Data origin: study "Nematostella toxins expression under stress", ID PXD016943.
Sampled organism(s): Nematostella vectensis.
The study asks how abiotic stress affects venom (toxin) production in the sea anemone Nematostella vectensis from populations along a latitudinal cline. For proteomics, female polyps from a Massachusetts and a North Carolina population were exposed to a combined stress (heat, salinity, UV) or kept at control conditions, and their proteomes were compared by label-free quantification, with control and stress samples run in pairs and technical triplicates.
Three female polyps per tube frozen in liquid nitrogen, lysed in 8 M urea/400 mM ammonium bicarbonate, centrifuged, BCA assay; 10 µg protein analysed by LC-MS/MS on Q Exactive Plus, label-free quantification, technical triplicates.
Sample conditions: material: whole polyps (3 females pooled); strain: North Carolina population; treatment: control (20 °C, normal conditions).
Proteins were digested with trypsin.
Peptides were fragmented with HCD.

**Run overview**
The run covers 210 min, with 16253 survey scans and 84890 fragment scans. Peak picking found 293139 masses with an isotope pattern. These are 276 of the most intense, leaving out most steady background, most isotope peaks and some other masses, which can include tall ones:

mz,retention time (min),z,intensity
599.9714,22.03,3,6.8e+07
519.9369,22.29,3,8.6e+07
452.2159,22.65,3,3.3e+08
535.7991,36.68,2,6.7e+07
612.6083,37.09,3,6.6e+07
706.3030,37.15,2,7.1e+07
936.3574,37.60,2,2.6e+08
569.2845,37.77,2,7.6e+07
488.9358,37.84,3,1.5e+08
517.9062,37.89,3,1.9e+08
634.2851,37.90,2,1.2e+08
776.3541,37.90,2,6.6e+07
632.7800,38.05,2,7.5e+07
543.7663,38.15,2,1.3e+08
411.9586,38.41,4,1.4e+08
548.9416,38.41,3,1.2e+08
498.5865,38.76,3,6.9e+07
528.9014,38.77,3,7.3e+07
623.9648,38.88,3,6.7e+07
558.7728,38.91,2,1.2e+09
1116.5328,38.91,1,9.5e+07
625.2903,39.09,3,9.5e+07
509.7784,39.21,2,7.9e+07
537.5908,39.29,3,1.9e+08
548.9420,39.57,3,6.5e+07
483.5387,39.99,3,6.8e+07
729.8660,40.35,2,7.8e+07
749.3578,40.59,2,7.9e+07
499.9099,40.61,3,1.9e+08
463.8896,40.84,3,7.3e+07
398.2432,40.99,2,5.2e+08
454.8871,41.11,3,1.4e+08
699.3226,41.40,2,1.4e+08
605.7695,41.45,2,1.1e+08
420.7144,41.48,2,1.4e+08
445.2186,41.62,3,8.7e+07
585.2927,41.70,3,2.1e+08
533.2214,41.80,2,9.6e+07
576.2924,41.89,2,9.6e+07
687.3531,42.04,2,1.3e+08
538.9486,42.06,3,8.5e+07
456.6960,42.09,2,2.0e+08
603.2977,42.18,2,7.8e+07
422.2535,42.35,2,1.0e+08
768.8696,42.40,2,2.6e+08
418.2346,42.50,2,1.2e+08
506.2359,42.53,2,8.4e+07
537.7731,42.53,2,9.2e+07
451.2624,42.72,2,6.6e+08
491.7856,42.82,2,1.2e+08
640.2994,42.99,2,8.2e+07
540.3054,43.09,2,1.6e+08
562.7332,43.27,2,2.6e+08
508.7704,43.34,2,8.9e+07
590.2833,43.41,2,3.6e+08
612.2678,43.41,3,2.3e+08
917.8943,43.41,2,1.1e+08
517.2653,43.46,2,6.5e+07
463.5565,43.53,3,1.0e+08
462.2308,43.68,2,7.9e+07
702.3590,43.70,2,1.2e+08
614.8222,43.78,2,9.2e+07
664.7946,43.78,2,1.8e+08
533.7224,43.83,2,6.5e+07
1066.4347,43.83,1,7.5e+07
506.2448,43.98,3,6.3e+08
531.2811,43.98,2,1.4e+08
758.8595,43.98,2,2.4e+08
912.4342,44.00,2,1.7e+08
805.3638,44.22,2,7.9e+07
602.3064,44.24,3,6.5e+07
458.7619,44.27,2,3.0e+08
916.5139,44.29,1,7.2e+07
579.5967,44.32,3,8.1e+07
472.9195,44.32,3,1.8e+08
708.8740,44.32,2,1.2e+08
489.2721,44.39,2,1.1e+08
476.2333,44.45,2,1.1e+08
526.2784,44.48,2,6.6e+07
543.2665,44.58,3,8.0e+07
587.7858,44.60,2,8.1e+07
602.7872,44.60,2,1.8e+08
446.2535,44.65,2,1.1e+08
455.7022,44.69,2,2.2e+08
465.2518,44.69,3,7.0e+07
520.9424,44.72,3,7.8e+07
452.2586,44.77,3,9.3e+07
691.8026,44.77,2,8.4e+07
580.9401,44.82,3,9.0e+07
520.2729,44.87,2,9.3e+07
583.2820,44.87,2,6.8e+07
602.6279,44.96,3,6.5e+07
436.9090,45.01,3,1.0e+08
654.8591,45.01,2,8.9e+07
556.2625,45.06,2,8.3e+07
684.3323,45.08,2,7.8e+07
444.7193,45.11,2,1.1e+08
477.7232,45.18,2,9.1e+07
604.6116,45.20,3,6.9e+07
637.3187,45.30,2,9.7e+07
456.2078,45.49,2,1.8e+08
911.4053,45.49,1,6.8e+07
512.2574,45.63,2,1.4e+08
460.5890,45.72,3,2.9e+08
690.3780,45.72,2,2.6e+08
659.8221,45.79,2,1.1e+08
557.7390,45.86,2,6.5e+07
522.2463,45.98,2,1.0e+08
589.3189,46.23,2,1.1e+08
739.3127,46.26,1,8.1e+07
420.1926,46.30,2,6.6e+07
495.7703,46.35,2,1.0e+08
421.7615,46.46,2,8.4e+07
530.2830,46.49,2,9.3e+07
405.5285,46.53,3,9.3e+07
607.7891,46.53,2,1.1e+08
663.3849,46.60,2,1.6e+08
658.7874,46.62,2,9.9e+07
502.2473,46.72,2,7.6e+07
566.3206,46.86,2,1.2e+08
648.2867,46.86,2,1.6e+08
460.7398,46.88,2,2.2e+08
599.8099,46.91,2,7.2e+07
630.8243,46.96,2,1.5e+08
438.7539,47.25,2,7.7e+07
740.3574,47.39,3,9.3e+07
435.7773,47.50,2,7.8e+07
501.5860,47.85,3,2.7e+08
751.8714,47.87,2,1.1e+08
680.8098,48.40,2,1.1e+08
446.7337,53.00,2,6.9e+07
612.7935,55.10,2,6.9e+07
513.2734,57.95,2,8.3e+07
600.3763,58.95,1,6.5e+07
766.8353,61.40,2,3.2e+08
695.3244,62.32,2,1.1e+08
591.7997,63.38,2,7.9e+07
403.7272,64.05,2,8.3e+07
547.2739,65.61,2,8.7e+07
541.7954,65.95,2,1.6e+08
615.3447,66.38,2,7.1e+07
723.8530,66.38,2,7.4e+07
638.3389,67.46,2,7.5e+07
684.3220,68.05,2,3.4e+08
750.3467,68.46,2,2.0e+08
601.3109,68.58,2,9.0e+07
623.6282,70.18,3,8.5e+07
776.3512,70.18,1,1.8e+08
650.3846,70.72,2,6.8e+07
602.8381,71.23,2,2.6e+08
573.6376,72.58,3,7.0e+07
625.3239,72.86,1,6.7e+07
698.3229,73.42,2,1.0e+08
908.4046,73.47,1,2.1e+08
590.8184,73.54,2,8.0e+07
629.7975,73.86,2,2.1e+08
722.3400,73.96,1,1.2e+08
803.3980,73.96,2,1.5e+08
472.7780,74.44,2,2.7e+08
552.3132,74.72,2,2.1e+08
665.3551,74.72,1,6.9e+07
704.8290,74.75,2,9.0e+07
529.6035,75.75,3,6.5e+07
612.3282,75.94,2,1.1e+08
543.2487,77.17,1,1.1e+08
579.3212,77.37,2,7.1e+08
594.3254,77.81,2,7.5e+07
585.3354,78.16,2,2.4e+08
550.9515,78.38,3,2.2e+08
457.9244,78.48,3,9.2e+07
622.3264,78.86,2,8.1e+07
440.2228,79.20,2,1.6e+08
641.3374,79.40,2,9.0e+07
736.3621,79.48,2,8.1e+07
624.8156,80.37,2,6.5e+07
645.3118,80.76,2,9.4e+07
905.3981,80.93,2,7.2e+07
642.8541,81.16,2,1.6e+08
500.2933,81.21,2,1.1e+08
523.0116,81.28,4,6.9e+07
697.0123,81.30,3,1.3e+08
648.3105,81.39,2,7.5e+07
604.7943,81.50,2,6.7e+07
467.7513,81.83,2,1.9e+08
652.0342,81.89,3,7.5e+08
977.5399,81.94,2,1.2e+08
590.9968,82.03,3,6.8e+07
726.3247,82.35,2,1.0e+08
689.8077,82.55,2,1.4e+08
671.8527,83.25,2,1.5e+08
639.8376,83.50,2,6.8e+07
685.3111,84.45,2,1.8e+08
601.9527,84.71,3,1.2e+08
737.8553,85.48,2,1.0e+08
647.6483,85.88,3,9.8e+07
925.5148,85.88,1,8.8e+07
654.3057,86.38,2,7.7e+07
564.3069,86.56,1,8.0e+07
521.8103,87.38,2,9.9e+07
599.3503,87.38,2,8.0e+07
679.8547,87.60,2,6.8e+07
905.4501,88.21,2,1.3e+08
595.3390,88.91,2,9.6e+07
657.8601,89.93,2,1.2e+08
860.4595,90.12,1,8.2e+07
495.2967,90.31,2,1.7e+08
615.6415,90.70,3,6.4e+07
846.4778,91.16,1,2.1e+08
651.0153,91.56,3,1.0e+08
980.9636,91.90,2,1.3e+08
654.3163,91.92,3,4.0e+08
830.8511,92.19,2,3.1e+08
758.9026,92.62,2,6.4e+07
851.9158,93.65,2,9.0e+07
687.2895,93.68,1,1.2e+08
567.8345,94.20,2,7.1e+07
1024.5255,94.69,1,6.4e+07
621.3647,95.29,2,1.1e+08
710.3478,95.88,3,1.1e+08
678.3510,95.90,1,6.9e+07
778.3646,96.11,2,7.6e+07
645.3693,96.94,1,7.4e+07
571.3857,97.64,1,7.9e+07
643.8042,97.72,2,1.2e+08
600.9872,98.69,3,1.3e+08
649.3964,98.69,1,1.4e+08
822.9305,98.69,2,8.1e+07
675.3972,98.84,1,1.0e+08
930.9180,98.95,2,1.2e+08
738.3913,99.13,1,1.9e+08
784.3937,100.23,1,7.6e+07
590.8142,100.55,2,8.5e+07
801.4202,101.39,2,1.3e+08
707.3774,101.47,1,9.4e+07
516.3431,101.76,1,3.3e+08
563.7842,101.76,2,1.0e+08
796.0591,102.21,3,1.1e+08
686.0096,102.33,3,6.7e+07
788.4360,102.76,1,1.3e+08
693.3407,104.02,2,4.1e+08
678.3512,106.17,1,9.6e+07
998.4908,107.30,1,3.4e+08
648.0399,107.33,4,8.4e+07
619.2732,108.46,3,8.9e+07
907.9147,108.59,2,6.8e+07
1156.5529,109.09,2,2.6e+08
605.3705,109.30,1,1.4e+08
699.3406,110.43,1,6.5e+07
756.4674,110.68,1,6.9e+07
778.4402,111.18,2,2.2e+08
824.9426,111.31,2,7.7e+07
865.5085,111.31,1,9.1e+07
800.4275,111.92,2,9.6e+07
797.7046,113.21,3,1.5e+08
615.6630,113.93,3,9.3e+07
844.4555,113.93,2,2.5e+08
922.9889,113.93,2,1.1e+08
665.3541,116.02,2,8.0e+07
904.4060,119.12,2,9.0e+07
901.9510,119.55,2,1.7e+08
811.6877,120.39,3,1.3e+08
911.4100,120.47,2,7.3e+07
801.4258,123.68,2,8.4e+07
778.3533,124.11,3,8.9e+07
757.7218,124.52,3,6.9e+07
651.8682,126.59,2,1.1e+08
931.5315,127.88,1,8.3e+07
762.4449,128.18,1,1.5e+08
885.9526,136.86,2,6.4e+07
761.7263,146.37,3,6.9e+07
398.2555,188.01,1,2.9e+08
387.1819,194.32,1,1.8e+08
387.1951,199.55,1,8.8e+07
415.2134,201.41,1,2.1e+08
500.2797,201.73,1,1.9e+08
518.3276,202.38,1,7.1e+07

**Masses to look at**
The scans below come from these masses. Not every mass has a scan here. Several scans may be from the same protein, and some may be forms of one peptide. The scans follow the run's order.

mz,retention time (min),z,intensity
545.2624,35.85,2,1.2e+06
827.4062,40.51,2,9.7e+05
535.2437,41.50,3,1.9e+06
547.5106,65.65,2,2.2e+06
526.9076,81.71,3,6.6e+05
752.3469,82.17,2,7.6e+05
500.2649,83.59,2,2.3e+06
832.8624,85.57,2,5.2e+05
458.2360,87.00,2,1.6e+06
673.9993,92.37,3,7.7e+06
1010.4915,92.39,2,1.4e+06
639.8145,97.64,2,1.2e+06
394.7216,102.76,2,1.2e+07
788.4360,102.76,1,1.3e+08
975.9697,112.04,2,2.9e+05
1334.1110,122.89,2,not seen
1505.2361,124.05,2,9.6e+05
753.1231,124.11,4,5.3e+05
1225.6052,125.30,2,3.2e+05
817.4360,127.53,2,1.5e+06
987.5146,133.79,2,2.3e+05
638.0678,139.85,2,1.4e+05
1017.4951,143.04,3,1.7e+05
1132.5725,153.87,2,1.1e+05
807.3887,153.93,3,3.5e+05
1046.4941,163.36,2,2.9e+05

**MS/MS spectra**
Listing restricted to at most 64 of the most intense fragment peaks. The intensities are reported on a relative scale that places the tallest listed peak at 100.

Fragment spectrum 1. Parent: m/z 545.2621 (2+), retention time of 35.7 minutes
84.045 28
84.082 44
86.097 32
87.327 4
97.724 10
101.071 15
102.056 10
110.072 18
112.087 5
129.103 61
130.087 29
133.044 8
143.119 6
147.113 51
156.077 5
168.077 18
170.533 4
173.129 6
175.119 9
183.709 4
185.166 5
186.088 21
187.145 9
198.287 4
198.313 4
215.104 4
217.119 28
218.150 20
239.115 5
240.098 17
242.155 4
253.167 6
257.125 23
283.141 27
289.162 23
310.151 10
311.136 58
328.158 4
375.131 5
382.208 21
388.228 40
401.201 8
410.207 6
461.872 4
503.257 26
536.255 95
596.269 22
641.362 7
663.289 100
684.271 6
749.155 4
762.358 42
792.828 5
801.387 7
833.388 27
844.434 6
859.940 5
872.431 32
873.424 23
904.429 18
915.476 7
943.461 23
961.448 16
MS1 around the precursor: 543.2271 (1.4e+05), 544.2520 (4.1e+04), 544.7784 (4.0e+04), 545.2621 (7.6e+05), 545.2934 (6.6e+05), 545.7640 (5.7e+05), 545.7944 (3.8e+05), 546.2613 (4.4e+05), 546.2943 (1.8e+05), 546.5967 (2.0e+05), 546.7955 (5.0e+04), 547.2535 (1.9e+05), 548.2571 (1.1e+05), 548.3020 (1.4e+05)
Identified fragments: y1 (175.119) | y3 (289.162) | y4 (388.228) | y5 (503.257) | y6 (663.289) | y7 (762.358) | y8 (833.388) | y9 (904.429) | y10 (961.448) | b2 (186.088) | b3 (257.125) | b4 (328.158) | b2-H2O (168.077) | b3-H2O (239.115) | b3-NH3 (240.098) | b4-H2O (310.151) | b4-NH3 (311.136) | b5-NH3 (410.207) | b7-H2O (684.271) | a1 (101.071) | precursor-H2O(2+) (536.255) | int DV (215.104) | int VC[Carbamidomethyl]D (375.131) | Imm-Q-NH3 (84.045) | Imm-R-NH3 (112.087) | Imm-C(cam) (133.044)
Match: QGAAVC[Carbamidomethyl]DVGGR (99%)

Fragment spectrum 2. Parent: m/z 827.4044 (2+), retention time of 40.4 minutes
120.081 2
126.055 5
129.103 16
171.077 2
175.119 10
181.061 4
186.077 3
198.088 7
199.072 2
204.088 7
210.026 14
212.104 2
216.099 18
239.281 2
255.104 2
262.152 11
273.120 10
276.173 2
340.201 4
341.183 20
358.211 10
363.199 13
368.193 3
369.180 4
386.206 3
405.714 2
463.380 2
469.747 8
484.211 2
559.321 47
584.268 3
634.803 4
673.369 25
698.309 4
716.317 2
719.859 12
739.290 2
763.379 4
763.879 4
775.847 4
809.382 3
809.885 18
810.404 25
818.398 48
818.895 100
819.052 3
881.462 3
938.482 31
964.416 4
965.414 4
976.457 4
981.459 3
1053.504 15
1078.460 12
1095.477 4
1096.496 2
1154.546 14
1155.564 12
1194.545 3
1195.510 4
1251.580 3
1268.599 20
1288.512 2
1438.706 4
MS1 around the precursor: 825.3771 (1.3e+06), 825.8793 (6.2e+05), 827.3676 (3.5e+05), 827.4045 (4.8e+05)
Identified fragments: y1 (175.119) | y2 (262.152) | y3 (363.199) | y5 (559.321) | y6 (673.369) | y8 (881.462) | y9 (938.482) | y9(2+) (469.747) | y10 (1053.504) | y11 (1154.546) | y12 (1268.599) | y12(2+) (634.803) | y14 (1438.706) | y14(2+) (719.859) | y15(2+) (763.379) | b2 (216.099) | b3 (273.120) | b4 (386.206) | b7 (716.317) | b11 (1095.477) | y12-NH3 (1251.580) | b2-H2O (198.088) | b2-NH3 (199.072) | b4-H2O (368.193) | b4-NH3 (369.180) | b6-NH3 (584.268) | b7-H2O (698.309) | b10-NH3 (964.416) | b11-NH3 (1078.460) | a4 (358.211) | precursor-H2O(2+) (818.398) | precursor-NH3(2+) (818.895) | int NP (212.104) | y15(2+) 13C (763.879) | b10-NH3 13C (965.414)
Match: QSGINTDGAHNPVTSR (99%)

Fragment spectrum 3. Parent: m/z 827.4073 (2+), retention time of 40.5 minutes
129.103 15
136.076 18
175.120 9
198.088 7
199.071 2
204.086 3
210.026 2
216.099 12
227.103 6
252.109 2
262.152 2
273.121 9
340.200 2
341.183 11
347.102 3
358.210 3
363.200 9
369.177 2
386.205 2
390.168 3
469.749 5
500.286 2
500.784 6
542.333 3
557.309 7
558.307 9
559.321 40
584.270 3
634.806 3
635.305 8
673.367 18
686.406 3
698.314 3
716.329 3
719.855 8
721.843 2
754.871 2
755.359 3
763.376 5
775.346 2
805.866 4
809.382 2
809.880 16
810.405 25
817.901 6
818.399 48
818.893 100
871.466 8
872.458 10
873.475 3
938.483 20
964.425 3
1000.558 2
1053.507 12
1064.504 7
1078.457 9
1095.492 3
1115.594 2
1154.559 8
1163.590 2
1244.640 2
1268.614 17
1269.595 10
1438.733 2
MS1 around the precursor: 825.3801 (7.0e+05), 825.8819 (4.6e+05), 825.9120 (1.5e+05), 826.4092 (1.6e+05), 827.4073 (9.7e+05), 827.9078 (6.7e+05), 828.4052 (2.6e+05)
The same precursor as scan 2 and at about the same time. The peaks in common include scan 2's y9, y9(2+), y10, y11, y12, y12(2+), y14(2+) and y15(2+).
Identified fragments: y1 (175.120) | y2 (262.152) | y3 (363.200) | y5 (559.321) | y6 (673.367) | y9 (938.483) | y9(2+) (469.749) | y10 (1053.507) | y11 (1154.559) | y12 (1268.614) | y12(2+) (634.806) | y14(2+) (719.855) | y15(2+) (763.376) | b2 (216.099) | b3 (273.121) | b4 (386.205) | b7 (716.329) | b11 (1095.492) | y15-NH3(2+) (754.871) | b2-H2O (198.088) | b2-NH3 (199.071) | b4-NH3 (369.177) | b6-NH3 (584.270) | b7-H2O (698.314) | b10-NH3 (964.425) | b11-NH3 (1078.457) | a4 (358.210) | precursor-H2O(2+) (818.399) | precursor-NH3(2+) (818.893) | int HN (252.109)
Match: QSGINTDGAHNPVTSR (99%)

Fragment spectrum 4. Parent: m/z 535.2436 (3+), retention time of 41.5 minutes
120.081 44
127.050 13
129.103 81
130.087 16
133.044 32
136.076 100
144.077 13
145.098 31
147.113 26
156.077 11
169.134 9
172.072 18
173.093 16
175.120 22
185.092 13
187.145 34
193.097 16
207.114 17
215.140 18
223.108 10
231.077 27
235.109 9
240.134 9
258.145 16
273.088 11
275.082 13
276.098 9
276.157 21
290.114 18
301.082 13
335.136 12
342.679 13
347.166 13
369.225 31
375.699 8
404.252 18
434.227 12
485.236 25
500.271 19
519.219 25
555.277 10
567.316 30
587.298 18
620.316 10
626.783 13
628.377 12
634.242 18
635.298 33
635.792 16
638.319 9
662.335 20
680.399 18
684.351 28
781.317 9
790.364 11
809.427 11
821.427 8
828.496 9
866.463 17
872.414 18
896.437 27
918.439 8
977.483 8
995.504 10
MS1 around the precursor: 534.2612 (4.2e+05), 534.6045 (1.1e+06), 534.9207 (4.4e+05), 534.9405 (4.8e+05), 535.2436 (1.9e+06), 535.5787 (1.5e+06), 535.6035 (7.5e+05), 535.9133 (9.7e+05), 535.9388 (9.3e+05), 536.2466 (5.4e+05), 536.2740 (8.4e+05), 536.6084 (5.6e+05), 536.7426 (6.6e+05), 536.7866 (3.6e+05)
Identified fragments: y1 (147.113) | y2 (276.157) | y3 (404.252) | y4 (567.316) | y5 (680.399) | y7 (866.463) | y8 (995.504) | y9(2+) (555.277) | y10(2+) (635.298) | b2 (172.072) | b3 (335.136) | y1-H2O (129.103) | y1-NH3 (130.087) | y2-H2O (258.145) | y10-NH3(2+) (626.783) | a2 (144.077) | Imm-C(cam) (133.044) | Imm-Y (136.076)
Match: NGYC[Carbamidomethyl]NEGELYKEK (99%)

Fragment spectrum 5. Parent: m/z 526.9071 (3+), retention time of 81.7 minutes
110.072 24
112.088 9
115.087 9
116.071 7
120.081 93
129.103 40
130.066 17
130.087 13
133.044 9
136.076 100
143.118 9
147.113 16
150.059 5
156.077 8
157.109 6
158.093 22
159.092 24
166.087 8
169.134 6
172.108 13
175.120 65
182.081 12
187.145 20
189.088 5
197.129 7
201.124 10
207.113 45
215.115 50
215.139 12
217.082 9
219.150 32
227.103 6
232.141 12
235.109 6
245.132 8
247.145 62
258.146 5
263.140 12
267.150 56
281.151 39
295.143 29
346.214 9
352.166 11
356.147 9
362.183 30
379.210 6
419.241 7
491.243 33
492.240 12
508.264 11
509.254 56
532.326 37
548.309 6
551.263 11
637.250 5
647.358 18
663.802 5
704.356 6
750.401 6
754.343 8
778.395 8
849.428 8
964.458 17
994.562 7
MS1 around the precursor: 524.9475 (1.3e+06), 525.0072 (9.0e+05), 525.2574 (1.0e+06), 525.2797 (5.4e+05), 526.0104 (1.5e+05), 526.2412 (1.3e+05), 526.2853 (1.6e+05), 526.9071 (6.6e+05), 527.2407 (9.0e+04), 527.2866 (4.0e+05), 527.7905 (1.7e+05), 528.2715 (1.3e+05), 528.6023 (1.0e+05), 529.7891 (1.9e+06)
Identified fragments: y1 (166.087) | y2 (263.140) | y3 (419.241) | y4 (532.326) | y5 (647.358) | y6 (778.395) | y7 (849.428) | y8 (964.458) | y9(2+) (551.263) | y12(2+) (754.343) | b2 (235.109) | y11-H2O(2+) (663.802) | a2 (207.113) | Imm-H (110.072) | Imm-R-NH3 (112.088) | Imm-F (120.081) | Imm-Y (136.076)
Match: AYENHDAMDIRPF (99%)

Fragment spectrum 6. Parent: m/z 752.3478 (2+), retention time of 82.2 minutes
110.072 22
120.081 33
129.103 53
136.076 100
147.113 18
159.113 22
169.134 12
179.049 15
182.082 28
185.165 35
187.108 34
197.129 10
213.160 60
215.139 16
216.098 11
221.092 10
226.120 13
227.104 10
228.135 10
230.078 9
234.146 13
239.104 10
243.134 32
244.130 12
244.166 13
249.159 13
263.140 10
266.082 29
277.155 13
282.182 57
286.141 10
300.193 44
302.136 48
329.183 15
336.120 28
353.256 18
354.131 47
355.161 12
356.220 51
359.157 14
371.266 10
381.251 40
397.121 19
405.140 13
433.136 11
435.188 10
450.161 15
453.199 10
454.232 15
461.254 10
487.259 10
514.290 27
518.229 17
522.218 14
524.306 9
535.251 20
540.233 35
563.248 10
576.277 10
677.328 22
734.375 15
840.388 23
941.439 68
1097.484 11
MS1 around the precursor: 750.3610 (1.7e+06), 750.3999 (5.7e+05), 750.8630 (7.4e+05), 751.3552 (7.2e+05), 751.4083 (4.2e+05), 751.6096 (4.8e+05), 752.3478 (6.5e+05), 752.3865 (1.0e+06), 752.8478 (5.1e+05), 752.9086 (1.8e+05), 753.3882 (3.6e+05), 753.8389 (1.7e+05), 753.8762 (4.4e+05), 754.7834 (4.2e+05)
Identified fragments: y1 (147.113) | y3 (461.254) | y4 (576.277) | y5 (677.328) | y6 (840.388) | y7 (941.439) | b2 (221.092) | b3 (336.120) | b4 (450.161) | b5 (563.248) | y1-H2O (129.103) | b4-NH3 (433.136) | a5 (535.251) | int NIT (329.183) | Imm-Y (136.076)
Match: YGDNITYTDWQK (99%)

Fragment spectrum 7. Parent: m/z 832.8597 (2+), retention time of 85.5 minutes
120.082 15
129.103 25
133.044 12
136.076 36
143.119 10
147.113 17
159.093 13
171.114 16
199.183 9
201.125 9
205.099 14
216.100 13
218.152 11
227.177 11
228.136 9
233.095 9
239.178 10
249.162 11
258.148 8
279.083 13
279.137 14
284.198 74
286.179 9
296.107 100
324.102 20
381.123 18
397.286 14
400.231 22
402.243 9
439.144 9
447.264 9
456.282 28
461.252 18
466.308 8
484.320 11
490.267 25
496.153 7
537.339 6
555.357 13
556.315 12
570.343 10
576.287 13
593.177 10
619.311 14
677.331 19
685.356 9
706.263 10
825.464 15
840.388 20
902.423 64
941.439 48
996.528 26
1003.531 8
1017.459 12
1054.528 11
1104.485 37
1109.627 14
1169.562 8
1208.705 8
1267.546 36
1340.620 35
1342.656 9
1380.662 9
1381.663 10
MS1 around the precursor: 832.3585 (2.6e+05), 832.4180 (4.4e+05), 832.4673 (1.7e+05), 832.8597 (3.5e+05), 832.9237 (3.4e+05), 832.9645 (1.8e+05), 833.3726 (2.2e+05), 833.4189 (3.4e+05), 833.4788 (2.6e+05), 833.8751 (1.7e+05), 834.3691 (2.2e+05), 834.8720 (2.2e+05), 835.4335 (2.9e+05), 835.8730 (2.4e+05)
Identified fragments: y1 (147.113) | y3 (461.252) | y4 (576.287) | y5 (677.331) | y6 (840.388) | y7 (941.439) | y8 (1054.528) | y11 (1340.620) | b2 (324.102) | b3 (381.123) | b4 (496.153) | y1-H2O (129.103) | y2-NH3 (258.148) | b5-NH3 (593.177) | b6-NH3 (706.263) | a1 (133.044) | a2 (296.107) | Imm-Y (136.076) | Imm-W (159.093)
Match: C[Carbamidomethyl]YGDNITYTDWQK with an M+1 precursor (98%)

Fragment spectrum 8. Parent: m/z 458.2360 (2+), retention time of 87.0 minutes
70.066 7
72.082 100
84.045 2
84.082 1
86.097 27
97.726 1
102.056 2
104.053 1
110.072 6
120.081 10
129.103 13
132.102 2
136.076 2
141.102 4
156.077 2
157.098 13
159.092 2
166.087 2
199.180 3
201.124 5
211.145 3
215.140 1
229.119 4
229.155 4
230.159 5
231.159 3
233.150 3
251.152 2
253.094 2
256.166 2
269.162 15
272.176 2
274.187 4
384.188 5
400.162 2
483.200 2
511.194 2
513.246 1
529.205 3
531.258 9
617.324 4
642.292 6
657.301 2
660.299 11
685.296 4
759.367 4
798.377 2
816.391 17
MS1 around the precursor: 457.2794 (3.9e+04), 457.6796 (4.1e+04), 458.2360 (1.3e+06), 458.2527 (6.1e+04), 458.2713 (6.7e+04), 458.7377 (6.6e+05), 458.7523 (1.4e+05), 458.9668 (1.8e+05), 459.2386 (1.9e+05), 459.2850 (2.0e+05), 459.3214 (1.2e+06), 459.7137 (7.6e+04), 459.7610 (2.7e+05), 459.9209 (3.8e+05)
Identified fragments: y1 (132.102) | y2 (269.162) | y3 (384.188) | y4 (531.258) | y5 (660.299) | y6 (759.367) | y7 (816.391) | b2 (157.098) | b3 (256.166) | y2-H2O (251.152) | y4-H2O (513.246) | y5-H2O (642.292) | y7-H2O (798.377) | a2 (129.103) | int VE-CO (201.124) | int VE (229.119) | int DH (253.094) | int FDH (400.162) | int EFDH (529.205) | Imm-V (72.082) | Imm-E-H2O (84.045) | Imm-L/I (86.097) | Imm-E (102.056) | Imm-H (110.072) | Imm-F (120.081)
Match: VGVEFDHL (99%)

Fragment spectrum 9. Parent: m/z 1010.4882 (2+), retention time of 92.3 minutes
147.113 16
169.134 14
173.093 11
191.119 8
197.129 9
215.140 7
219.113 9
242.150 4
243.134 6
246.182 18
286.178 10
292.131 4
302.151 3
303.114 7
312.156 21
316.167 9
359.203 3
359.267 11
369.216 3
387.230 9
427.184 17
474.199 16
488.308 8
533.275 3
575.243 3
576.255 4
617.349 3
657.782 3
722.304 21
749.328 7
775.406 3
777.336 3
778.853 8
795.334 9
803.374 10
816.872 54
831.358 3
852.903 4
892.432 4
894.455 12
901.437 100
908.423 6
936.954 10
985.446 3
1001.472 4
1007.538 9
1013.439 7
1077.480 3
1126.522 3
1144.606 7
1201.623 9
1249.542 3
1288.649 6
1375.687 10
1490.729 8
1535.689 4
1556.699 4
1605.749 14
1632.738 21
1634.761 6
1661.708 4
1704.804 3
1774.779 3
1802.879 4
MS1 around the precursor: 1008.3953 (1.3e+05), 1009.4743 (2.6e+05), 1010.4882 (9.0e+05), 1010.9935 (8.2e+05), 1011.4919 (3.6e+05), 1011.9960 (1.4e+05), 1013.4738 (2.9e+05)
Identified fragments: y1 (147.113) | y2 (246.182) | y3 (359.267) | y4 (488.308) | y5 (617.349) | y7 (894.455) | y8 (1007.538) | y9 (1144.606) | y10 (1201.623) | y11 (1288.649) | y12 (1375.687) | y13 (1490.729) | y14 (1605.749) | y14(2+) (803.374) | y15 (1704.804) | y15(2+) (852.903) | y16(2+) (901.437) | y17(2+) (936.954) | b2 (219.113) | b3 (316.167) | b10 (1013.439) | b11 (1126.522) | b15 (1661.708) | b15(2+) (831.358) | b16 (1774.779) | y16-H2O(2+) (892.432) | a2 (191.119) | a10 (985.446) | precursor-H2O(2+) (1001.472) | int PV-CO (169.134) | int PV (197.129) | int EL-CO (215.140) | int EL (243.134) | int PVD (312.156) | int PVDD (427.184)
Match: FAPVDDSSGHINYEELVK (99%)

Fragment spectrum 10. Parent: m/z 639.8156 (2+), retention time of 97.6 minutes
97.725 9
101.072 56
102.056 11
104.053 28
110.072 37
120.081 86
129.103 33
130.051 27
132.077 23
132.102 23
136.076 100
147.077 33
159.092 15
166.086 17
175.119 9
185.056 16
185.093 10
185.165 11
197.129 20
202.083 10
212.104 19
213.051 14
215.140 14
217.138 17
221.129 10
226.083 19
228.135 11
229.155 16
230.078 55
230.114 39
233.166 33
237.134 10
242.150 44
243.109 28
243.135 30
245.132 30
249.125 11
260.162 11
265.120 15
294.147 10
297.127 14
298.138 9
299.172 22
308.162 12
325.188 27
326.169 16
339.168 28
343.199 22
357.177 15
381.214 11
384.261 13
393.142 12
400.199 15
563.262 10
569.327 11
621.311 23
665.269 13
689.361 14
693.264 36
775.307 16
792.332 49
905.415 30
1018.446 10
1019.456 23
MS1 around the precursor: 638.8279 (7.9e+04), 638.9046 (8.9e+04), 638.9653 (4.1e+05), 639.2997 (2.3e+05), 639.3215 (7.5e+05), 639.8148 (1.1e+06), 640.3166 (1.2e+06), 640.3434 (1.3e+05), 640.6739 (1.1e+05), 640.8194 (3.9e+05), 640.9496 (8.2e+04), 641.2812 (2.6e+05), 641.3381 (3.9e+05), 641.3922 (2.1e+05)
Identified fragments: y1 (132.102) | y2 (260.162) | b2 (230.078) | b3 (393.142) | b5 (693.264) | b6 (792.332) | b7 (905.415) | b8 (1019.456) | y2-H2O (242.150) | y2-NH3 (243.135) | y3-NH3 (357.177) | y5-NH3 (569.327) | b2-NH3 (213.051) | b6-NH3 (775.307) | a2 (202.083) | a5 (665.269) | int YHV (400.199) | int YYHV (563.262) | Imm-Q (101.072) | Imm-H (110.072) | Imm-Y (136.076)
Match: DNYYHVINQL (99%)

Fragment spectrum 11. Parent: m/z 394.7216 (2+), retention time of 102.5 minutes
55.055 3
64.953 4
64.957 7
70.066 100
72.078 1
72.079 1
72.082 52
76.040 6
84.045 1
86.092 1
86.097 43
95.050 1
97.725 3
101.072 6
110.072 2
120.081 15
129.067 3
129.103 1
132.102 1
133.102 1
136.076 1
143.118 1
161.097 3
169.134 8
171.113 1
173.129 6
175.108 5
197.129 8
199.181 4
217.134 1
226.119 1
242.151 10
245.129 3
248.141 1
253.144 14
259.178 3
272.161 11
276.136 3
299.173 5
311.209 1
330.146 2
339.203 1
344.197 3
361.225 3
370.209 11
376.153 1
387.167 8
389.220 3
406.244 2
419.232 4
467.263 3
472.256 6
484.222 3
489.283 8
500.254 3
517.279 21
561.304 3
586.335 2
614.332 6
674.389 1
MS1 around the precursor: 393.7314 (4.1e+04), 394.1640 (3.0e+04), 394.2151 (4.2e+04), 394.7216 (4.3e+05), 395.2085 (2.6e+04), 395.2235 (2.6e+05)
Identified fragments: y1 (76.040) | y2 (175.108) | y3 (272.161) | y4 (419.232) | b2 (129.067) | b3 (242.151) | b4 (370.209) | b5 (517.279) | b6 (614.332) | b5-NH3 (500.254) | a2 (101.072) | a5 (489.283) | a6 (586.335) | int GL-CO (143.118) | int PV-CO (169.134) | int GL (171.113) | int PV (197.129) | int FP-CO (217.134) | int FP (245.129) | int QF-CO (248.141) | int QF (276.136) | int GLQ (299.173) | int FPV (344.197) | int LQF (389.220) | int QFPV (472.256) | Imm-P (70.066) | Imm-V (72.082) | Imm-Q-NH3 (84.045) | Imm-L/I (86.097) | Imm-F (120.081)
Match: AGLQFPVG (98%)

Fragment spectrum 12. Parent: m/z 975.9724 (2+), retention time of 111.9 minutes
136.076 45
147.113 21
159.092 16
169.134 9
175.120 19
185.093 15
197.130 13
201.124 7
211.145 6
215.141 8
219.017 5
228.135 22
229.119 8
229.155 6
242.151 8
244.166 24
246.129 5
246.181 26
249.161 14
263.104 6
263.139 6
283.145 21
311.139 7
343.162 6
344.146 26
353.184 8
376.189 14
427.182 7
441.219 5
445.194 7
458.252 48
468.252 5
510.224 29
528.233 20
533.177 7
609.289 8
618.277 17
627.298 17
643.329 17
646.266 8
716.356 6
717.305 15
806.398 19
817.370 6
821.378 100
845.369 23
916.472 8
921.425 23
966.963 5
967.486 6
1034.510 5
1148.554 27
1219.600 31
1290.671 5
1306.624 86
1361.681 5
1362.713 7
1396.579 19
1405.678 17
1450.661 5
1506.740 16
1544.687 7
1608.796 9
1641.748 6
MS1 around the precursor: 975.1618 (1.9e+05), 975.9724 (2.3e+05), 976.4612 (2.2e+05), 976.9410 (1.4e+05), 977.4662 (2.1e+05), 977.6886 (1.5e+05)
Identified fragments: y1 (175.120) | y3 (458.252) | y5 (643.329) | y6 (806.398) | y7 (921.425) | y8 (1034.510) | y9 (1148.554) | y10 (1219.600) | y11 (1306.624) | y13 (1506.740) | b3 (344.146) | b4 (445.194) | b4-H2O (427.182) | b5-H2O (528.233) | b6-H2O (627.298) | precursor-H2O(2+) (966.963) | int IT-H2O (197.130) | int TV (201.124) | int IT (215.141) | int NI (228.135) | int DI (229.119) | int NID (343.162) | Imm-Y (136.076) | Imm-W (159.092)
Match: DDITTVSANIDYGQPWR (99%)

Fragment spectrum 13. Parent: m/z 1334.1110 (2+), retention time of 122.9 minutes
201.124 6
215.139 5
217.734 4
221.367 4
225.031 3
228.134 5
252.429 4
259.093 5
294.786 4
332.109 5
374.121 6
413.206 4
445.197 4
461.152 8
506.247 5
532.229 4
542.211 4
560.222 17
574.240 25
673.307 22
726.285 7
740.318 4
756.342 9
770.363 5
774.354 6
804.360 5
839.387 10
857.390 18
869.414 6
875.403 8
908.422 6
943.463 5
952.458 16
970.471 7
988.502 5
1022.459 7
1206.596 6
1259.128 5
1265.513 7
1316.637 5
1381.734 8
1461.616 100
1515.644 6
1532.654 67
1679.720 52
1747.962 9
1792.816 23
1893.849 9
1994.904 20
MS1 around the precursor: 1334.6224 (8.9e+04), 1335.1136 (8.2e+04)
Identified fragments: y6 (804.360) | y11 (1265.513) | y13 (1461.616) | y14 (1532.654) | y15 (1679.720) | y16 (1792.816) | y17 (1893.849) | y18 (1994.904) | b2 (201.124) | b4 (445.197) | b5 (574.240) | b6 (673.307) | b7 (774.354) | b8 (875.403) | b9 (988.502) | b11 (1206.596) | y2-H2O (259.093) | y14-NH3 (1515.644) | b7-H2O (756.342) | b8-H2O (857.390) | b9-H2O (970.471) | int TL (215.139) | int IN (228.134) | int SDE (332.109) | int DEE (374.121) | int SDEE (461.152)
Match: LSDEEVTTLFAPVDDSSGHINYEE (90%)

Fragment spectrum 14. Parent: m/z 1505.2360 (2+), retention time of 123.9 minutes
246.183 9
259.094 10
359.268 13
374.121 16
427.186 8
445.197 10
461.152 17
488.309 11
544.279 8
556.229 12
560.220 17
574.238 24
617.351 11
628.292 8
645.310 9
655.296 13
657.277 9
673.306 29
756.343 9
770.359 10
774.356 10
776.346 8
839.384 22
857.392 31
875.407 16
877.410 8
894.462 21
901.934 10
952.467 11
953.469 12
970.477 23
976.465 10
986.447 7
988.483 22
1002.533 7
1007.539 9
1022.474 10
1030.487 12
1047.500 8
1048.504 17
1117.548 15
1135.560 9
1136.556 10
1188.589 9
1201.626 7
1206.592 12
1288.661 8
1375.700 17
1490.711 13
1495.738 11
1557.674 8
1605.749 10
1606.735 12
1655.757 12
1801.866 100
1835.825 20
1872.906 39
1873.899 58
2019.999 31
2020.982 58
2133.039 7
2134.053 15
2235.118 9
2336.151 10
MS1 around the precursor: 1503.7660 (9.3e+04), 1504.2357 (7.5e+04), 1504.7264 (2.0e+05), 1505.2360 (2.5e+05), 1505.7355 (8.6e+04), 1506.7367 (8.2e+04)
Identified fragments: y2 (246.183) | y3 (359.268) | y4 (488.309) | y5 (617.351) | y7 (894.462) | y8 (1007.539) | y10 (1201.626) | y11 (1288.661) | y12 (1375.700) | y13 (1490.711) | y14 (1605.749) | y16 (1801.866) | y17 (1872.906) | y18 (2019.999) | y19 (2133.039) | y20(2+) (1117.548) | b4 (445.197) | b5 (574.238) | b6 (673.306) | b7 (774.356) | b8 (875.407) | b9 (988.483) | b10 (1135.560) | b11 (1206.592) | b4-H2O (427.186) | b5-H2O (556.229) | b6-H2O (655.296) | b7-H2O (756.343) | b8-H2O (857.392) | b9-H2O (970.477) | b11-H2O (1188.589) | b20-H2O(2+) (1048.504) | a6 (645.310) | precursor-NH3(2+) (1495.738) | int EE (259.094) | int DEE (374.121) | int SDEE (461.152) | b10 13C (1136.556) | y17 13C (1873.899) | y19 13C (2134.053)
Match: LSDEEVTTLFAPVDDSSGHINYEELVK with an M+2 precursor (99%)

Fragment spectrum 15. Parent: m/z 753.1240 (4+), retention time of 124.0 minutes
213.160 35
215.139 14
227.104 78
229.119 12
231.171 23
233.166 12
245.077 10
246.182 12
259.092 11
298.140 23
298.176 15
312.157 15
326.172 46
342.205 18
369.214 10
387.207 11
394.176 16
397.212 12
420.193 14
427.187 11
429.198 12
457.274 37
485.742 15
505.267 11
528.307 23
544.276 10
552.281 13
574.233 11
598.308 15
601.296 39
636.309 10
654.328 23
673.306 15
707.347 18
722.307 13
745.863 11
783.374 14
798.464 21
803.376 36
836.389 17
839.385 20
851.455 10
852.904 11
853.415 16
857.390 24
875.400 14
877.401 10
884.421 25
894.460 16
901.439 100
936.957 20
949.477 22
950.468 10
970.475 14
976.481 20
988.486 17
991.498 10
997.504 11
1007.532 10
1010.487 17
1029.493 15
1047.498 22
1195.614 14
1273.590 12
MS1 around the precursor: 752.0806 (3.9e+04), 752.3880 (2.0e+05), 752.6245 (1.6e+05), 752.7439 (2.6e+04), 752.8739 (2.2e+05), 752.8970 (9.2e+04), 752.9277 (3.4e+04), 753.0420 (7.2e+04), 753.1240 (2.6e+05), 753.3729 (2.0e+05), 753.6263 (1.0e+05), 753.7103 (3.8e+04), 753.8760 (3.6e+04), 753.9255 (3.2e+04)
Identified fragments: y2 (246.182) | y7 (894.460) | y8 (1007.532) | y13(2+) (745.863) | y14(2+) (803.376) | y15(2+) (852.904) | y16(2+) (901.439) | y16(3+) (601.296) | y17(2+) (936.957) | y18(2+) (1010.487) | b5 (574.233) | b6 (673.306) | b8 (875.400) | b9 (988.486) | y11-NH3(2+) (636.309) | b3-H2O (298.140) | b4-H2O (427.187) | b8-H2O (857.390) | b9-H2O (970.475) | int PVD (312.157) | int ELV (342.205)
Match: LSDEEVTTLFAPVDDSSGHINYEELVK with an M+2 precursor (90%)

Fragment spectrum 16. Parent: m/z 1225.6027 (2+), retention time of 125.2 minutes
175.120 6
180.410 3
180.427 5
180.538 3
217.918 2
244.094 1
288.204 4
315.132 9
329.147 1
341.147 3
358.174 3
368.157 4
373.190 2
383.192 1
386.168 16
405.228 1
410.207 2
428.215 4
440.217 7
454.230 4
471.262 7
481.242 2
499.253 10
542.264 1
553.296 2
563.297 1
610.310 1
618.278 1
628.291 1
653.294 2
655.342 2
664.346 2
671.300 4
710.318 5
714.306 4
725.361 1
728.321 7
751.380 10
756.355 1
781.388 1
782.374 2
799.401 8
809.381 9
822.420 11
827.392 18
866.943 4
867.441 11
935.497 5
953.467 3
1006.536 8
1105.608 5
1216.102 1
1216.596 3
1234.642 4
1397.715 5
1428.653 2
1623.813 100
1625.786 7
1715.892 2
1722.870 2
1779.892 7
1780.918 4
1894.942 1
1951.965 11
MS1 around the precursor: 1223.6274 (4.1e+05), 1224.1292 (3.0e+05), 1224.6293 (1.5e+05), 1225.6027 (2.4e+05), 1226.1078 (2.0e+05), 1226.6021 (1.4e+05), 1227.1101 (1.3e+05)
Identified fragments: y1 (175.120) | y3 (405.228) | y5 (563.297) | y6 (664.346) | y7 (751.380) | y8 (822.420) | y9 (935.497) | y10 (1006.536) | y11 (1105.608) | y12 (1234.642) | y13 (1397.715) | y15 (1623.813) | y16 (1722.870) | y17 (1779.892) | y18 (1894.942) | y19 (1951.965) | b4 (315.132) | b5 (386.168) | b6 (499.253) | b8 (671.300) | b9 (728.321) | b10 (827.392) | b5-H2O (368.157) | b6-H2O (481.242) | b8-H2O (653.294) | b9-H2O (710.318) | b10-H2O (809.381) | a5 (358.174) | a10 (799.401) | precursor-H2O(2+) (1216.596) | int GAD (244.094) | int GDGV (329.147) | int GVPE (383.192) | int PEYEV (618.278)
Match: AGADAIGDGVPEYEVALASTSAMVR (99%)

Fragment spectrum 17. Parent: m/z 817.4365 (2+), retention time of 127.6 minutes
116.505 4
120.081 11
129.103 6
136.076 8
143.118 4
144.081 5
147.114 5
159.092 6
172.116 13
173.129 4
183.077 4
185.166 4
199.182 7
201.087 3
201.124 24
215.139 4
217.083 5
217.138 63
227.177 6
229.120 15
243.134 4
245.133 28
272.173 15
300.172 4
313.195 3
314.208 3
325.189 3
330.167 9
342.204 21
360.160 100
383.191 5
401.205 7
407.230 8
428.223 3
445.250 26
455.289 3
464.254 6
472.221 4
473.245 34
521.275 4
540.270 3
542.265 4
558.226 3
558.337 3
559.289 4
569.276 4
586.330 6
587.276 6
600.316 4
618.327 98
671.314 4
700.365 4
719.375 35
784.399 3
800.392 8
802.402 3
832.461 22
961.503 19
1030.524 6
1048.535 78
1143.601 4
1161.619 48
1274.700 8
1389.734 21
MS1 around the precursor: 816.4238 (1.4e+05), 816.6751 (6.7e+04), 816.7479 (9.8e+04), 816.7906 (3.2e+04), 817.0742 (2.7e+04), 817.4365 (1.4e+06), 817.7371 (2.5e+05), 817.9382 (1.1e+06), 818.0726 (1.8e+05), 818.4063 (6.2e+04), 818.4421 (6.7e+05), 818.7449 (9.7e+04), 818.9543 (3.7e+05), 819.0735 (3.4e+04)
Identified fragments: y1 (147.114) | y3 (407.230) | y4 (464.254) | y5 (521.275) | y6 (618.327) | y7 (719.375) | y8 (832.461) | y9 (961.503) | y10 (1048.535) | y11 (1161.619) | y12 (1274.700) | y13 (1389.734) | b2 (245.133) | b3 (360.160) | b4 (473.245) | b5 (586.330) | b7 (802.402) | y1-H2O (129.103) | y10-H2O (1030.524) | y11-H2O (1143.601) | b7-H2O (784.399) | a2 (217.138) | a4 (445.250) | a5 (558.337) | int LS-CO (173.129) | int IL-CO (199.182) | int LS (201.124) | int LT (215.139) | int SE (217.083) | int IL (227.177) | int ID (229.120) | int EL (243.134) | int ILS (314.208) | int LSE (330.167) | int IDI (342.204) | int IDIL (455.289) | int PGGPY (472.221) | Imm-Y (136.076)
Match: MIDILSELTPGGPYK (99%)

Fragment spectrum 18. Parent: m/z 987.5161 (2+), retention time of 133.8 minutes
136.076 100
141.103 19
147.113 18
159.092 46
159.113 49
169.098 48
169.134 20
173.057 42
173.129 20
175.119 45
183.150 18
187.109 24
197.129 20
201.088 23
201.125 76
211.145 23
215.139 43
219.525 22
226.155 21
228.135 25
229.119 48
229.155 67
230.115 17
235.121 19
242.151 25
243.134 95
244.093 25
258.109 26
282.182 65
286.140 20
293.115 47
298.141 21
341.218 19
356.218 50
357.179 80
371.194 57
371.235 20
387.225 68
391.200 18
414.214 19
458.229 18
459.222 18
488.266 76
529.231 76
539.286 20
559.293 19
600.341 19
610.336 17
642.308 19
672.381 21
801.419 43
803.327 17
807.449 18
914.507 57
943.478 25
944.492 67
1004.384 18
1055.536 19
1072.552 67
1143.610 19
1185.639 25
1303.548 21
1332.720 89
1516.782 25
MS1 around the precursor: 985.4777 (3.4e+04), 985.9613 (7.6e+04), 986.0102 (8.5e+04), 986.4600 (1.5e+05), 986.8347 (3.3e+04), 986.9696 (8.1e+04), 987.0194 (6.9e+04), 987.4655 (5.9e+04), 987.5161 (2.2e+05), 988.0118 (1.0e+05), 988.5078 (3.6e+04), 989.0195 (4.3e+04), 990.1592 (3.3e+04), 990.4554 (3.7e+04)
Identified fragments: y1 (175.119) | y6 (807.449) | y7 (944.492) | y8 (1072.552) | y9 (1185.639) | y10 (1332.720) | b1 (173.057) | b2 (286.140) | b4 (529.231) | b5 (642.308) | y8-NH3 (1055.536) | int LNE (357.179) | Imm-Y (136.076)
Match: [Carbamyl]-ELNEIFLQHDLLQYR (90%)

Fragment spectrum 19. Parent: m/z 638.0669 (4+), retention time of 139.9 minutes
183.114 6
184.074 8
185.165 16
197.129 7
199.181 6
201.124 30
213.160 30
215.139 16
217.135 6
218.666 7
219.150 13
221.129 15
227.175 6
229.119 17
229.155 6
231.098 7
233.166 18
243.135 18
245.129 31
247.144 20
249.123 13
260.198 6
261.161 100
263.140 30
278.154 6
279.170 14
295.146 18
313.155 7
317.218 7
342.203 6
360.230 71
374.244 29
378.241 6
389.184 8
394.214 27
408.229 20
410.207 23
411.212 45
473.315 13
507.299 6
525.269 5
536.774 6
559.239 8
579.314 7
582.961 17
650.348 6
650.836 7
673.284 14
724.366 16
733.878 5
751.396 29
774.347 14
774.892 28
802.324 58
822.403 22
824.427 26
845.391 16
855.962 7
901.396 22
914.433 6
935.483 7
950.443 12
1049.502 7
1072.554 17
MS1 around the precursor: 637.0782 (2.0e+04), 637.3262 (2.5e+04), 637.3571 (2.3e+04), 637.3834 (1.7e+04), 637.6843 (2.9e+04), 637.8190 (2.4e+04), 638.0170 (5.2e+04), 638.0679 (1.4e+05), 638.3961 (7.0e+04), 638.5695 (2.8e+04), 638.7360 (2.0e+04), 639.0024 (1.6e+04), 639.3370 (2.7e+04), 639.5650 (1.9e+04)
Identified fragments: y2 (278.154) | y8 (822.403) | y9 (935.483) | y10 (1072.554) | y10(2+) (536.774) | y12(2+) (650.836) | y13(2+) (724.366) | y14(2+) (774.892) | y15(2+) (824.427) | b5 (559.239) | b6 (673.284) | b7 (802.324) | b8 (901.396) | int GLSM (389.184)
Match: KEADDNEVVTFVEHLASEGLSMK with an M+1 precursor (99%)

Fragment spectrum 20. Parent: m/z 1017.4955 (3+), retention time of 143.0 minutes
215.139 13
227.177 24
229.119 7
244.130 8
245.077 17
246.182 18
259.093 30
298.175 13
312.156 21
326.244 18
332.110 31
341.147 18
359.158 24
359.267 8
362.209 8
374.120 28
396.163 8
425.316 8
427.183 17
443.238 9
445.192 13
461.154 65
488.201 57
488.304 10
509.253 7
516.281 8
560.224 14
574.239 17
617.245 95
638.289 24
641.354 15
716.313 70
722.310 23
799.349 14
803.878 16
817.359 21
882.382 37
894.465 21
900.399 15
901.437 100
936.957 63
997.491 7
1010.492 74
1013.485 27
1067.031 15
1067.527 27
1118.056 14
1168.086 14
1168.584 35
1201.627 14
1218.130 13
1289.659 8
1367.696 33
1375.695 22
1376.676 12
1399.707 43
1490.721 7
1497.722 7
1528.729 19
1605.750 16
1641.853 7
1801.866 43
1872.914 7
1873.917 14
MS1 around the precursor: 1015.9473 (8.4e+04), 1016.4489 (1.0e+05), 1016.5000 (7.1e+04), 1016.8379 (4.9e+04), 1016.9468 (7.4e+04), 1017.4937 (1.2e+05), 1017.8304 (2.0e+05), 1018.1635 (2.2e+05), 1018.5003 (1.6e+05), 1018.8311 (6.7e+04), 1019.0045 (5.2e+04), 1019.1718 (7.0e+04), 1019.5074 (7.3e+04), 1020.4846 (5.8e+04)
Compared with scan 9, this peptide measures about 1030.50 Da heavier. Shared peaks include scan 9's y3, y7, y10, y12, y13, y14, y16(2+) and y17(2+).
Identified fragments: y2 (246.182) | y3 (359.267) | y7 (894.465) | y10 (1201.627) | y12 (1375.695) | y13 (1490.721) | y14 (1605.750) | y16 (1801.866) | y16(2+) (901.437) | y17 (1872.914) | y17(2+) (936.957) | y18(2+) (1010.492) | y19(2+) (1067.031) | y21(2+) (1168.086) | b2 (244.130) | b3 (359.158) | b4 (488.201) | b5 (617.245) | b6 (716.313) | b7 (817.359) | b3-H2O (341.147) | b7-H2O (799.349) | b8-H2O (900.399) | b9-H2O (1013.485) | int TL (215.139) | int EV (229.119) | int DE (245.077) | int EE (259.093) | int PVD (312.156) | int SDE (332.110) | int TLF (362.209) | int DEE (374.120) | int PVDD (427.183) | int SDEE (461.154) | y19(2+) 13C (1067.527) | y21(2+) 13C (1168.584) | y17 13C (1873.917)
Match: [Carbamyl]-LSDEEVTTLFAPVDDSSGHINYEELVK (90%)

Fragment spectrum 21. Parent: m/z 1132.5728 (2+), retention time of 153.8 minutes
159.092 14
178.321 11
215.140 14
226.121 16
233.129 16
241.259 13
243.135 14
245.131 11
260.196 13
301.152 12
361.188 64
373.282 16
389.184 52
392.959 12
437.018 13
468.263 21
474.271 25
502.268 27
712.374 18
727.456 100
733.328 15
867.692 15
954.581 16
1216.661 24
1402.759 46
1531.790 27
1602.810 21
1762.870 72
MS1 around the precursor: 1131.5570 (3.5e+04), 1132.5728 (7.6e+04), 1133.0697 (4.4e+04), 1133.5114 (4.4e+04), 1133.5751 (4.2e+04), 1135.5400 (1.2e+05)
Identified fragments: y2 (260.196) | y3 (373.282) | y6 (727.456) | y9 (954.581) | y11 (1216.661) | y12 (1402.759) | y13 (1531.790) | y14 (1602.810) | y15 (1762.870) | b3 (226.121) | b4 (389.184) | b5 (502.268) | b7 (733.328) | a4 (361.188) | a5 (474.271) | int LPAW (468.263) | Imm-W (159.092)
Match: AGPYIC[Carbamidomethyl]AEWDFGGLPAWLLK (99%)

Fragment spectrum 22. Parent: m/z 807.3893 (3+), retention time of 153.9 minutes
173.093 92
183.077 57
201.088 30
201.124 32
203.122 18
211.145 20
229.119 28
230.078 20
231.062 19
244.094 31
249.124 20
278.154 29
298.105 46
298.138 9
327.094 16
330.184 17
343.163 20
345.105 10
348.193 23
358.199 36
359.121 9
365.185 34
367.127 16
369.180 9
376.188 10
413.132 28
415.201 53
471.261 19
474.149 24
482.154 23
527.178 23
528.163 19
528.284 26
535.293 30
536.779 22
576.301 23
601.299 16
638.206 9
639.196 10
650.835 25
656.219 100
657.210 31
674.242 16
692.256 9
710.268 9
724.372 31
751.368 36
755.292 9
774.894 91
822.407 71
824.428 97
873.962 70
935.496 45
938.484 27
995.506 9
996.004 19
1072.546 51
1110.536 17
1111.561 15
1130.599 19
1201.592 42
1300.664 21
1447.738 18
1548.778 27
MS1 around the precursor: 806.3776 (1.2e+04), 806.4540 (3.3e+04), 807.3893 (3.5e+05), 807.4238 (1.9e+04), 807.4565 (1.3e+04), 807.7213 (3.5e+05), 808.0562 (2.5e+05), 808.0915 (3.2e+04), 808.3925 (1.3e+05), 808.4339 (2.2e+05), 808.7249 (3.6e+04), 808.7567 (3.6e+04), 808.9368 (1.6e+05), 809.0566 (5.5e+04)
Identified fragments: y2 (278.154) | y3 (365.185) | y5 (535.293) | y7 (751.368) | y7(2+) (376.188) | y8 (822.407) | y9 (935.496) | y10 (1072.546) | y10(2+) (536.779) | y11 (1201.592) | y11(2+) (601.299) | y12 (1300.664) | y12(2+) (650.835) | y13 (1447.738) | y13(2+) (724.372) | y14 (1548.778) | y14(2+) (774.894) | y15(2+) (824.428) | y16(2+) (873.962) | y17(2+) (938.484) | y18(2+) (995.506) | y20(2+) (1110.536) | b2 (201.088) | b2-H2O (183.077) | b3-H2O (298.105) | b4-H2O (413.132) | b5-H2O (527.178) | b5-NH3 (528.163) | b6-H2O (656.219) | b7-H2O (755.292) | a2 (173.093) | int VT (201.124) | int EV (229.119) | int DN (230.078) | int DD (231.062) | int NE (244.094) | int TF (249.124) | int VTF-H2O (330.184) | int NEV (343.163) | int DDN (345.105) | int VTF (348.193) | int DNE (359.121) | int DDNE (474.149) | y18(2+) 13C (996.004)
Match: EADDNEVVTFVEHLASEGLSMK (99%)

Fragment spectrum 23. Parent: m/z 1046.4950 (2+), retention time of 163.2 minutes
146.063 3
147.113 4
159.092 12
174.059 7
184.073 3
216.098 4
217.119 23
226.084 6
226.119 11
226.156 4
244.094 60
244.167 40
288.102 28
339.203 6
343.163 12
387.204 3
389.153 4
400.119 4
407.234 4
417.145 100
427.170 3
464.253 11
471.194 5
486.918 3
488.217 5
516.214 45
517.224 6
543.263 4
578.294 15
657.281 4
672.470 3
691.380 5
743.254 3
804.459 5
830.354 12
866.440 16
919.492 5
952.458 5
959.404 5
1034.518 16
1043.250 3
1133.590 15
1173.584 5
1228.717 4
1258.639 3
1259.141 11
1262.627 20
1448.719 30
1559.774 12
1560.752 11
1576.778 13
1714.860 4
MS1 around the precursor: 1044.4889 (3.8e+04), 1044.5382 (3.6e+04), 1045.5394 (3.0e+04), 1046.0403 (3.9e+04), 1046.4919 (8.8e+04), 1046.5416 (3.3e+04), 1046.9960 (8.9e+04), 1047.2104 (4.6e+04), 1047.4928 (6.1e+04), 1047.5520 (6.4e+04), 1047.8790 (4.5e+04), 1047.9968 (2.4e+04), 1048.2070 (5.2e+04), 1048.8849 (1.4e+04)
Identified fragments: y1 (147.113) | y2 (244.167) | y3 (407.234) | y4 (464.253) | y5 (578.294) | y6 (691.380) | y7 (804.459) | y8 (919.492) | y9 (1034.518) | y10 (1133.590) | y11 (1262.627) | y12 (1448.719) | y13 (1576.778) | b1 (174.059) | b2 (288.102) | b3 (417.145) | b4 (516.214) | b6 (830.354) | b7 (959.404) | y2-H2O (226.156) | b3-NH3 (400.119) | a1 (146.063) | a3 (389.153) | a4 (488.217) | int NE-CO (216.098) | int NE-H2O (226.084) | int NE (244.094) | int NEV (343.163) | Imm-W (159.092)
Match: [Acetyl]-MNEVQWEVDDLLNGYPK (99%)

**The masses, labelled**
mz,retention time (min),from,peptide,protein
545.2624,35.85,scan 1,QGAAVC[Carbamidomethyl]DVGGR,Creatinase (A7S5W0)
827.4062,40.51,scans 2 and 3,QSGINTDGAHNPVTSR,Creatinase (A7S5W0)
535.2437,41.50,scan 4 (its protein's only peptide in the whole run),NGYC[Carbamidomethyl]NEGELYKEK,v1g239676 (rests on one peptide)
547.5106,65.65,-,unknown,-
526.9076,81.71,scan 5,AYENHDAMDIRPF,Cytochrome P450 (A7RVW5)
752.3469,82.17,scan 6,YGDNITYTDWQK,Creatinase (A7S5W0)
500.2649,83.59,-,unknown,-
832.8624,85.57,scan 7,C[Carbamidomethyl]YGDNITYTDWQK with an M+1 precursor,Creatinase (A7S5W0)
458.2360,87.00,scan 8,VGVEFDHL,Creatinase (A7S5W0)
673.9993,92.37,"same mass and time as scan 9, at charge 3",FAPVDDSSGHINYEELVK,EF-hand domain-containing protein (A7RGK2)
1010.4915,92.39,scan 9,FAPVDDSSGHINYEELVK,EF-hand domain-containing protein (A7RGK2)
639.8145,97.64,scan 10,DNYYHVINQL,Creatinase (A7S5W0)
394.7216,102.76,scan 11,AGLQFPVG,Histone H2A (A7TCL7)
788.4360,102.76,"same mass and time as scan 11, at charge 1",AGLQFPVG,Histone H2A (A7TCL7)
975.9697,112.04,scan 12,DDITTVSANIDYGQPWR,Creatinase (A7S5W0)
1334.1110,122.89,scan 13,LSDEEVTTLFAPVDDSSGHINYEE,EF-hand domain-containing protein (A7RGK2)
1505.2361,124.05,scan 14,LSDEEVTTLFAPVDDSSGHINYEELVK with an M+2 precursor,EF-hand domain-containing protein (A7RGK2)
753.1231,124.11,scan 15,LSDEEVTTLFAPVDDSSGHINYEELVK with an M+2 precursor,EF-hand domain-containing protein (A7RGK2)
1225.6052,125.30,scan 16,AGADAIGDGVPEYEVALASTSAMVR,Creatinase (A7S5W0)
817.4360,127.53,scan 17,MIDILSELTPGGPYK,Beta-galactosidase (A7S8R3)
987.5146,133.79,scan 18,[Carbamyl]-ELNEIFLQHDLLQYR,Creatinase (A7S5W0)
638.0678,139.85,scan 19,KEADDNEVVTFVEHLASEGLSMK with an M+1 precursor,Cytochrome P450 (A7RVW5)
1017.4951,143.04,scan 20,[Carbamyl]-LSDEEVTTLFAPVDDSSGHINYEELVK,EF-hand domain-containing protein (A7RGK2)
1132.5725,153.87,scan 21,AGPYIC[Carbamidomethyl]AEWDFGGLPAWLLK,Beta-galactosidase (A7S8R3)
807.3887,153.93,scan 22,EADDNEVVTFVEHLASEGLSMK,Cytochrome P450 (A7RVW5)
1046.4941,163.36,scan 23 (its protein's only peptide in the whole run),[Acetyl]-MNEVQWEVDDLLNGYPK,Pteridine reductase (A7RWI1) (rests on one peptide)

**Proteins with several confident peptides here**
- Scans 1, 2, 3, 6, 7, 8, 10, 12, 16 and 18: 9 peptides of Creatinase (NEMVEDRAFT_v1g166808, A7S5W0). These scans cover residues 50-66, 68-90, 97-104, 145-180, 199-214 and 281-295 of its 380 residues.
- Scans 5, 19 and 22: 3 peptides of Cytochrome P450 (NEMVEDRAFT_v1g202906, A7RVW5). These scans cover residues 47-59 and 304-326 of its 446 residues.
- Scans 9, 13, 14, 15 and 20: 3 peptides of EF-hand domain-containing protein (NEMVEDRAFT_v1g177611, A7RGK2). These scans cover residues 118-144 of its 149 residues.
- Scans 17 and 21: 2 peptides of Beta-galactosidase (NEMVEDRAFT_v1g167821, A7S8R3). These scans cover residues 115-134 and 384-398 of its 652 residues.